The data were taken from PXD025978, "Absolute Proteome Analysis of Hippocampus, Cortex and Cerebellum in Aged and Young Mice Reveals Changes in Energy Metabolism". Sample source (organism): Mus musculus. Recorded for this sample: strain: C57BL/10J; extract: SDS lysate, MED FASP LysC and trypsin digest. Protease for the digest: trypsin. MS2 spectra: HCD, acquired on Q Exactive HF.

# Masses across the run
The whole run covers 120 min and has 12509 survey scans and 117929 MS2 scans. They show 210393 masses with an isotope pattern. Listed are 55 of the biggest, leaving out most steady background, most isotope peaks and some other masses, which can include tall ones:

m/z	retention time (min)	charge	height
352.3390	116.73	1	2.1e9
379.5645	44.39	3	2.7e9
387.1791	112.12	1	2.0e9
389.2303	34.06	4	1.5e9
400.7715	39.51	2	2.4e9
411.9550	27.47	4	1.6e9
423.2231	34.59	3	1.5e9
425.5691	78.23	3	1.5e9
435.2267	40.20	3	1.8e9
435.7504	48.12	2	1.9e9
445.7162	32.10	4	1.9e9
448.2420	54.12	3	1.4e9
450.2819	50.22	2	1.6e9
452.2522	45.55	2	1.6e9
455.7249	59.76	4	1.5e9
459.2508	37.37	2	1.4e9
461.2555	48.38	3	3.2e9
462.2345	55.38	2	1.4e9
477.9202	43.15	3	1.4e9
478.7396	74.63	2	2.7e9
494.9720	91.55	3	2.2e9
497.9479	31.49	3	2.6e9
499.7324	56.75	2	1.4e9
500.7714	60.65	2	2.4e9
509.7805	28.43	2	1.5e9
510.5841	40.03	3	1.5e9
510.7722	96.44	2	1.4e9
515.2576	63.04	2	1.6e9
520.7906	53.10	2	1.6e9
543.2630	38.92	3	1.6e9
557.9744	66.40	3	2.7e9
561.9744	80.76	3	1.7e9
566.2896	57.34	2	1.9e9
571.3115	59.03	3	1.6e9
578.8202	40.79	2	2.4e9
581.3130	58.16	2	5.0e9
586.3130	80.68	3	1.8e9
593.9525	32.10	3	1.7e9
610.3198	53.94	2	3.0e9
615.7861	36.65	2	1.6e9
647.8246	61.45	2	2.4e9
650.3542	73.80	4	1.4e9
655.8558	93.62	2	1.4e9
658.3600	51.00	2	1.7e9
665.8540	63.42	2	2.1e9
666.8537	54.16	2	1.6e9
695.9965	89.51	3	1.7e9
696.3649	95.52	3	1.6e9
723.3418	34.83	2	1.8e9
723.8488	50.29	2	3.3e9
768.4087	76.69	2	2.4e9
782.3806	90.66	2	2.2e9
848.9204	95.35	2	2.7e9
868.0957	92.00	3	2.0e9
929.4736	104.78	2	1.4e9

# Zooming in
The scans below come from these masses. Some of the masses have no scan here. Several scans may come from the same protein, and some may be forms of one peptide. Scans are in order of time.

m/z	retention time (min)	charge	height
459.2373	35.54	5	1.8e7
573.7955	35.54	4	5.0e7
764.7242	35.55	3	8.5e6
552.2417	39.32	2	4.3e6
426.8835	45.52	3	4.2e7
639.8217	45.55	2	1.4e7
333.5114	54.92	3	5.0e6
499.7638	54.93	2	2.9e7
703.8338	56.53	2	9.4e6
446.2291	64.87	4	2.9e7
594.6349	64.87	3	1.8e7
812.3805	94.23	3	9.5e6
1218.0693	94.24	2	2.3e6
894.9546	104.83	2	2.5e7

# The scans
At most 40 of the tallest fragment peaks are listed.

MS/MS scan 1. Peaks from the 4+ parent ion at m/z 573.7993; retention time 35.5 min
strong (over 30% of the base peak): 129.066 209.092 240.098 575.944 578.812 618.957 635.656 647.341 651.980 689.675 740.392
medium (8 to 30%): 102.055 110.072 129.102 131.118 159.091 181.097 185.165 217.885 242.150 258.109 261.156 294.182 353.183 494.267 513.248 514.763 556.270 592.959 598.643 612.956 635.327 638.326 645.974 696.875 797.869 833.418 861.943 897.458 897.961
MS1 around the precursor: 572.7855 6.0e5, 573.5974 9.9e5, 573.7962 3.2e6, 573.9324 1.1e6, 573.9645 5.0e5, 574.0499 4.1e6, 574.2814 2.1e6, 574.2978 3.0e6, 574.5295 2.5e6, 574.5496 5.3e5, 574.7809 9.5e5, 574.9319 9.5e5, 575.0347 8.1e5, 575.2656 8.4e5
Fragment annotation: y10²⁺ (578.812); y13²⁺ (740.392); b2-H2O (240.098); y11²⁺ (647.341); int(AG) (129.066); y16³⁺ (598.643); y16²⁺ isotope (897.961); int(QL) (242.150); y16²⁺ (897.458); y15²⁺ (861.943); b2 (258.109); imm(W) (159.091); y12²⁺ (696.875); imm(H) (110.072); b3-H2O (353.183); y1-H2O (129.102); a1 (102.055)
Assignment: EQLQAGWSVHPGAQTDRQRK
Posterior probability: 0.90
Protein: Rabphilin-3A (Rph3a, P47708)

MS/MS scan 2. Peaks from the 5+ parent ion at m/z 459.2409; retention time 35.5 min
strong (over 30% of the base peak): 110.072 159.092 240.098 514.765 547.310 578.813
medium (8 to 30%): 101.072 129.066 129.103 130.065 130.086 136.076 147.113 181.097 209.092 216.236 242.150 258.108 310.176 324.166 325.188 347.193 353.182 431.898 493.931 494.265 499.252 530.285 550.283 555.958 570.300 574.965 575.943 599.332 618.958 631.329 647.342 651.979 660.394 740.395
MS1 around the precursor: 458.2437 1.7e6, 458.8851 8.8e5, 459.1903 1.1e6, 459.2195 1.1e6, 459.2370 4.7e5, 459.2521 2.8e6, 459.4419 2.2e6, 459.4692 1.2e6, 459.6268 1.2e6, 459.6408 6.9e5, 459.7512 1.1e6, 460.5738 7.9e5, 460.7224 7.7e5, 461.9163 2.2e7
The same neutral mass as scan 1, at another charge and at about the same time. Recurring here: that scan's b2, y10²⁺, y11²⁺ and y13²⁺.
Fragment annotation: y10²⁺ (578.813); b2-H2O (240.098); imm(W) (159.092); imm(H) (110.072); b3-H2O (353.182); y1 (147.113); y1-H2O (129.103); y11²⁺ (647.342); int(AG) (129.066); y13³⁺ isotope (494.265); y13³⁺ (493.931); y11³⁺ (431.898); b2 (258.108); y13²⁺ (740.395); y1-NH3 (130.086); y10-NH3²⁺ (570.300); int(SVH) (324.166); y14³⁺ (555.958); b4 (499.252); y15³⁺ (574.965); imm(Q) (101.072); int(QL) (242.150); y9²⁺ (530.285)
Assignment: EQLQAGWSVHPGAQTDRQRK
Posterior probability: 0.90
Protein: Rabphilin-3A (Rph3a, P47708)

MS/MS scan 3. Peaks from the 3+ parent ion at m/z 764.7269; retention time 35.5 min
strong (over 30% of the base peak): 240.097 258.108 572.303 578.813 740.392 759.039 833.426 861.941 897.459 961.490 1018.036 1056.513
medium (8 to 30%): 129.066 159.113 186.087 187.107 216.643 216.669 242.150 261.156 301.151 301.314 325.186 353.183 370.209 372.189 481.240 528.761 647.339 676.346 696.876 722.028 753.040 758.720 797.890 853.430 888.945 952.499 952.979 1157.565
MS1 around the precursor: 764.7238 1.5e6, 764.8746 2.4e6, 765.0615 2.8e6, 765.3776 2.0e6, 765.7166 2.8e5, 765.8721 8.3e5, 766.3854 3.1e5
The same neutral mass as scan 1, in a different charge state and at about the same time. Recurring here: that scan's b2, y10²⁺, y11²⁺, y12²⁺, y13²⁺, y15²⁺ and y16²⁺.
Fragment annotation: y16²⁺ (897.459); y15²⁺ (861.941); y17²⁺ (961.490); b2 (258.108); y13²⁺ (740.392); b2-H2O (240.097); y14²⁺ (833.426); y18²⁺ (1018.036); y10²⁺ (578.813); b3-H2O (353.183); y17-NH3²⁺ (952.979); y11²⁺ (647.339); int(AQT) (301.151); int(QL) (242.150); y16-NH3²⁺ (888.945); int(AG) (129.066); y15-NH3²⁺ (853.430); p-H2O³⁺ (758.720); int(SV-CO) (159.113); int(SV) (187.107); y12²⁺ (696.876); int(QLQ) (370.209); b4-H2O (481.240)
Assignment: EQLQAGWSVHPGAQTDRQRK
Posterior probability: 0.90
Protein: Rabphilin-3A (Rph3a, P47708)

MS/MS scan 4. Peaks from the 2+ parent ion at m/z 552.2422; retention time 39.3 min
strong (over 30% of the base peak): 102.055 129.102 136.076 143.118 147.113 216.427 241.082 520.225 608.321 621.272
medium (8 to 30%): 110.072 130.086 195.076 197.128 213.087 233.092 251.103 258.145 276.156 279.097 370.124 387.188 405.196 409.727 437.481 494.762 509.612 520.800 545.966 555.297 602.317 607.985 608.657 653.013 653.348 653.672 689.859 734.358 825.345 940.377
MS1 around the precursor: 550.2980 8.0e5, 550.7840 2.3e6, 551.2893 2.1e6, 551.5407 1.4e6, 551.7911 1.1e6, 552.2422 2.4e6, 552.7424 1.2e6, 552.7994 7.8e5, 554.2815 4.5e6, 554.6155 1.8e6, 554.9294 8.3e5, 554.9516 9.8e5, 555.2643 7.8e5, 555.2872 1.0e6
Fragment annotation: y5 (621.272); y1 (147.113); b2 (241.082); y1-H2O (129.102); y4 (520.225); imm(E) (102.055); b3 (370.124); y6 (734.358); y1-NH3 (130.086); y2 (276.156); y2-H2O (258.145); a2 (213.087); y3-H2O (387.188); y3 (405.196)
Assignment: [-17.0265]-QEELTDEEK
Posterior probability: 0.99
Protein: Rabphilin-3A (Rph3a, P47708)

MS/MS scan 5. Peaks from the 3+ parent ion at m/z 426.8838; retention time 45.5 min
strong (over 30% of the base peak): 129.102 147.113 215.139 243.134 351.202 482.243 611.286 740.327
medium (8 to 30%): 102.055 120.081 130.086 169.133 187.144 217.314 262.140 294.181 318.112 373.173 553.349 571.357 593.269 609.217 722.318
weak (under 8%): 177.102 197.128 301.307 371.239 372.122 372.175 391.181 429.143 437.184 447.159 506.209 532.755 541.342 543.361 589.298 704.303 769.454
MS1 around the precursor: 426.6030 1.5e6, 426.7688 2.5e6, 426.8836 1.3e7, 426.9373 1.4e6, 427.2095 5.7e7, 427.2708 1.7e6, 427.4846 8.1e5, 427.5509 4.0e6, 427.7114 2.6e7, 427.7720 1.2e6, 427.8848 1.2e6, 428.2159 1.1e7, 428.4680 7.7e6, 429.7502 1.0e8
Fragment annotation: b2 (215.139); y1 (147.113); y1-H2O (129.102); y5 (609.217); b5 (571.357); y1-NH3 (130.086); y2 (262.140); a2 (187.144); imm(E) (102.055); b5-H2O (553.349); int(VCD) (318.112); y3-H2O (373.173); y4 (506.209); y10²⁺ (589.298); b2-H2O (197.128); b3 (371.239); y9²⁺ (532.755); y3 (391.181); a5 (543.361)
Assignment: TLRISVCDEDK
Posterior probability: 0.99
Protein: Rabphilin-3A (Rph3a, P47708) (or a close relative)
Looks chimeric with: LEEMGFK, 2+, precursor 427.21. Ions: b2 (243.134); y2 (294.181); y3 (351.202); b3 (372.175); y4 (482.243); y5 (611.286); y6 (740.327)

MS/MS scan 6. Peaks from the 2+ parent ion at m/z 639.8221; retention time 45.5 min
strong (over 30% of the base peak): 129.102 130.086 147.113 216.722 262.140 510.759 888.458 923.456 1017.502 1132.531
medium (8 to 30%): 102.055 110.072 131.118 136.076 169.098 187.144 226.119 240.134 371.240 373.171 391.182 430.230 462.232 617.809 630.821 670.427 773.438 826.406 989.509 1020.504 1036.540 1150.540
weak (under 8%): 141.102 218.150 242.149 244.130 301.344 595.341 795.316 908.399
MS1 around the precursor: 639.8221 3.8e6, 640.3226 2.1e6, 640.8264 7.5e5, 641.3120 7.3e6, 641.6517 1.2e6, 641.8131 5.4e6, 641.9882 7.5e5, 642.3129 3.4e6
Same neutral mass as scan 5, in a different charge state and at about the same time. Shared peaks include that scan's b3, y1, y2 and y3.
Fragment annotation: b8 (888.458); y1 (147.113); b10 (1132.531); y2 (262.140); y1-H2O (129.102); y1-NH3 (130.086); b9 (1017.502); y3-H2O (373.171); p-H2O²⁺ (630.821); y3 (391.182); a2 (187.144); b6 (670.427); a9 (989.509); b7 (773.438); imm(E) (102.055); b3 (371.240); y7 (795.316); y8 (908.399); y2-H2O (244.130)
Assignment: TLRISVCDEDK
Posterior probability: 0.99
Protein: Rabphilin-3A (Rph3a, P47708) (or a close relative)

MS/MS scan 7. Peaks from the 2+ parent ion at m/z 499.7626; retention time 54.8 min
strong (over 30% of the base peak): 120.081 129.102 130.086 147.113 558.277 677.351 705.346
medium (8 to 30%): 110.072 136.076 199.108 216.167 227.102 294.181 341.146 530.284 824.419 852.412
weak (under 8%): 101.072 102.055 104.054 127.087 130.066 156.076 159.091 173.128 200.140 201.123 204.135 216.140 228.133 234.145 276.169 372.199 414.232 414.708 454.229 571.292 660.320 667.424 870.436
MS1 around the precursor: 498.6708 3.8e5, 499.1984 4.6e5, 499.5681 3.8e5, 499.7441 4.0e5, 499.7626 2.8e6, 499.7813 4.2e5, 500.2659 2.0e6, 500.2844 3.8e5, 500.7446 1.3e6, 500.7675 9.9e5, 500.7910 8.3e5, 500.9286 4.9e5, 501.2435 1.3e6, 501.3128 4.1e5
Fragment annotation: imm(F) (120.081); y1 (147.113); y1-H2O (129.102); b6 (705.346); b5 (558.277); a6 (677.351); y1-NH3 (130.086); a7 (824.419); y2 (294.181); b7 (852.412); a5 (530.284); b4 (372.199); imm(W) (159.091); y2-H2O (276.169)
Assignment: RSGAWFFK
Posterior probability: 0.95
Protein: Rabphilin-3A (Rph3a, P47708)

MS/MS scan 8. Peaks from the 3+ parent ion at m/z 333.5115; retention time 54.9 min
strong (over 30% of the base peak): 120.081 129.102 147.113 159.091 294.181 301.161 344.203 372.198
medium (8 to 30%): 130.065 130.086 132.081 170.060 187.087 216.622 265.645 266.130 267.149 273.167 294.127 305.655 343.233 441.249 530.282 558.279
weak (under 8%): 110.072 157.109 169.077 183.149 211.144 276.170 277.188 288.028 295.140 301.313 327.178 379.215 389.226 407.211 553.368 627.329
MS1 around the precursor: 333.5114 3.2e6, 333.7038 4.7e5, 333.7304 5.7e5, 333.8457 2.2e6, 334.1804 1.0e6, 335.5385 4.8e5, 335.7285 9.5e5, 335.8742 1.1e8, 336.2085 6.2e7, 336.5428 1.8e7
The same neutral mass as scan 7, at another charge and at about the same time. Recurring here: that scan's b4, b5, y1 and y2.
Fragment annotation: imm(W) (159.091); b4 (372.198); a4 (344.203); imm(F) (120.081); y1 (147.113); b3 (301.161); y2 (294.181); y1-H2O (129.102); y1-NH3 (130.086); y3 (441.249); a5 (530.282); a3 (273.167); y4-NH3²⁺ (305.655); b5 (558.279); y4 (627.329); y2-H2O (276.170)
Assignment: RSGAWFFK
Posterior probability: 0.99
Protein: Rabphilin-3A (Rph3a, P47708)

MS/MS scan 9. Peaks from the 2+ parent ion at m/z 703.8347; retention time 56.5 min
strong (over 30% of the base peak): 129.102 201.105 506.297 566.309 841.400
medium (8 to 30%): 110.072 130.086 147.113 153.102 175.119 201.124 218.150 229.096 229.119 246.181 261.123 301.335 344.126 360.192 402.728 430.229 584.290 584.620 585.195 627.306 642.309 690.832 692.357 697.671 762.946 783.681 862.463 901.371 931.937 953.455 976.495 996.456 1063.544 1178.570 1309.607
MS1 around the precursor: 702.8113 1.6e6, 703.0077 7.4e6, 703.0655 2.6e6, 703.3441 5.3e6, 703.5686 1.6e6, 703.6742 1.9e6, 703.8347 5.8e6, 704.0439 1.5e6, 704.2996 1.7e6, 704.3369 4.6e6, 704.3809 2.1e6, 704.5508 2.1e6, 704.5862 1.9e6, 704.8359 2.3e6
Fragment annotation: y4 (506.297); a2 (201.105); y1-H2O (129.102); y1 (147.113); b3 (344.126); y11 (1178.570); y2 (246.181); b9 (901.371); int(PY) (261.123); y8 (862.463); b2 (229.096); int(PYV) (360.192); y1-NH3 (130.086); y6 (692.357); y9 (976.495); y12 (1309.607); y10 (1063.544); b6-NH3 (585.195)
Assignment: PMDSNGLADPYVK
Posterior probability: 0.99
Protein: Rabphilin-3A (Rph3a, P47708)

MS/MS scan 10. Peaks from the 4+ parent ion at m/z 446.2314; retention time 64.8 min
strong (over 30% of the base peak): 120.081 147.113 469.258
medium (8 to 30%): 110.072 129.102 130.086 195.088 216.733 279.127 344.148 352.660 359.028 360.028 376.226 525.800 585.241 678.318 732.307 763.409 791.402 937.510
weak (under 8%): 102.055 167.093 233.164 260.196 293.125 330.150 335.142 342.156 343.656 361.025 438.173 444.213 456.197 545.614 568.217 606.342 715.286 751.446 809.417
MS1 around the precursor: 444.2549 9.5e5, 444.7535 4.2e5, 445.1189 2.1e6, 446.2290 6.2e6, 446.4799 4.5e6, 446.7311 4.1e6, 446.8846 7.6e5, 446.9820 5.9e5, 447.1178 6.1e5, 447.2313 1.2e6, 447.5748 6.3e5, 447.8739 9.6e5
Fragment annotation: imm(F) (120.081); y8²⁺ (469.258); y1 (147.113); y1-NH3 (130.086); y1-H2O (129.102); y9²⁺ (525.800); b5 (585.241); y8 (937.510); imm(H) (110.072); b6 (732.307); y6²⁺ (376.226); int(GH) (195.088); b3 (342.156); y6 (751.446); imm(E) (102.055); int(GHNE) (438.173); b4 (456.197); y2 (260.196); b6-NH3 (715.286); b5-NH3 (568.217); b5²⁺ (293.125); y14³⁺ (545.614); int(GH-CO) (167.093)
Assignment: FGHNEFIGETRFSLK
Posterior probability: 0.99
Protein: Rabphilin-3A (Rph3a, P47708)

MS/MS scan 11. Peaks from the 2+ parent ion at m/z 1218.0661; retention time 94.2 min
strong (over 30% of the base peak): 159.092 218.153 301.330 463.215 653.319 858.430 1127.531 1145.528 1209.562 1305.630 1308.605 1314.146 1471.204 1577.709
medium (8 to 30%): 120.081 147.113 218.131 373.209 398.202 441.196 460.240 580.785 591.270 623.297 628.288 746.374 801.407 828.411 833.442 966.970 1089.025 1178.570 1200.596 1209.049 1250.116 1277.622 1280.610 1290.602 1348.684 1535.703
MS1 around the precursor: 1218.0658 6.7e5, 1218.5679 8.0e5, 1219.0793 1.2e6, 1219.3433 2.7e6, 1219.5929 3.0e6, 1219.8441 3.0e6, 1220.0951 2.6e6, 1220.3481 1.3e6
Fragment annotation: y8 (858.430); y11 (1127.531); b10 (1308.605); b13 (1577.709); y4 (463.215); p-NH3²⁺ (1209.562); b9 (1145.528); imm(W) (159.092); y1 (147.113); y12 (1290.602); a10 (1280.610); y19²⁺ (1089.025); y5 (591.270); b4-H2O (441.196); p-H2O²⁺ (1209.049); b7 (828.411); y7 (801.407)
Assignment: [+42.0106]-TDTVVNRWMYPGDGPLQSNDK
Posterior probability: 0.90
Protein: Rabphilin-3A (Rph3a, P47708)

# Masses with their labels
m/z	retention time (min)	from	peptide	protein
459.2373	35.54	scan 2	EQLQAGWSVHPGAQTDRQRK	Rph3a
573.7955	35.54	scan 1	EQLQAGWSVHPGAQTDRQRK	Rph3a
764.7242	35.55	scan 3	EQLQAGWSVHPGAQTDRQRK	Rph3a
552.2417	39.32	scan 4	[-17.0265]-QEELTDEEK	Rph3a
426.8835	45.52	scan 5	TLRISVCDEDK	Rph3a (or a close relative)
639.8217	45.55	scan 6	TLRISVCDEDK	Rph3a (or a close relative)
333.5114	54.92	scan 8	RSGAWFFK	Rph3a
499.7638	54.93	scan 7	RSGAWFFK	Rph3a
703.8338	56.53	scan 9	PMDSNGLADPYVK	Rph3a
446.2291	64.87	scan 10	FGHNEFIGETRFSLK	Rph3a
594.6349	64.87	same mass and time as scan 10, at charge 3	FGHNEFIGETRFSLK	Rph3a
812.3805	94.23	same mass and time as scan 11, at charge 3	[+42.0106]-TDTVVNRWMYPGDGPLQSNDK	Rph3a
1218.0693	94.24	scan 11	[+42.0106]-TDTVVNRWMYPGDGPLQSNDK	Rph3a
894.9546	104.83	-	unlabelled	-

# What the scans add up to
- Scans 1, 2, 3, 4, 5, 6, 7, 8, 9, 10 and 11: 7 peptides of Rabphilin-3A (Rph3a, P47708). These scans cover residues 2-51, 149-156, 408-420 and 464-489 of its 681 residues. 1 of the peptides could also come from a close relative.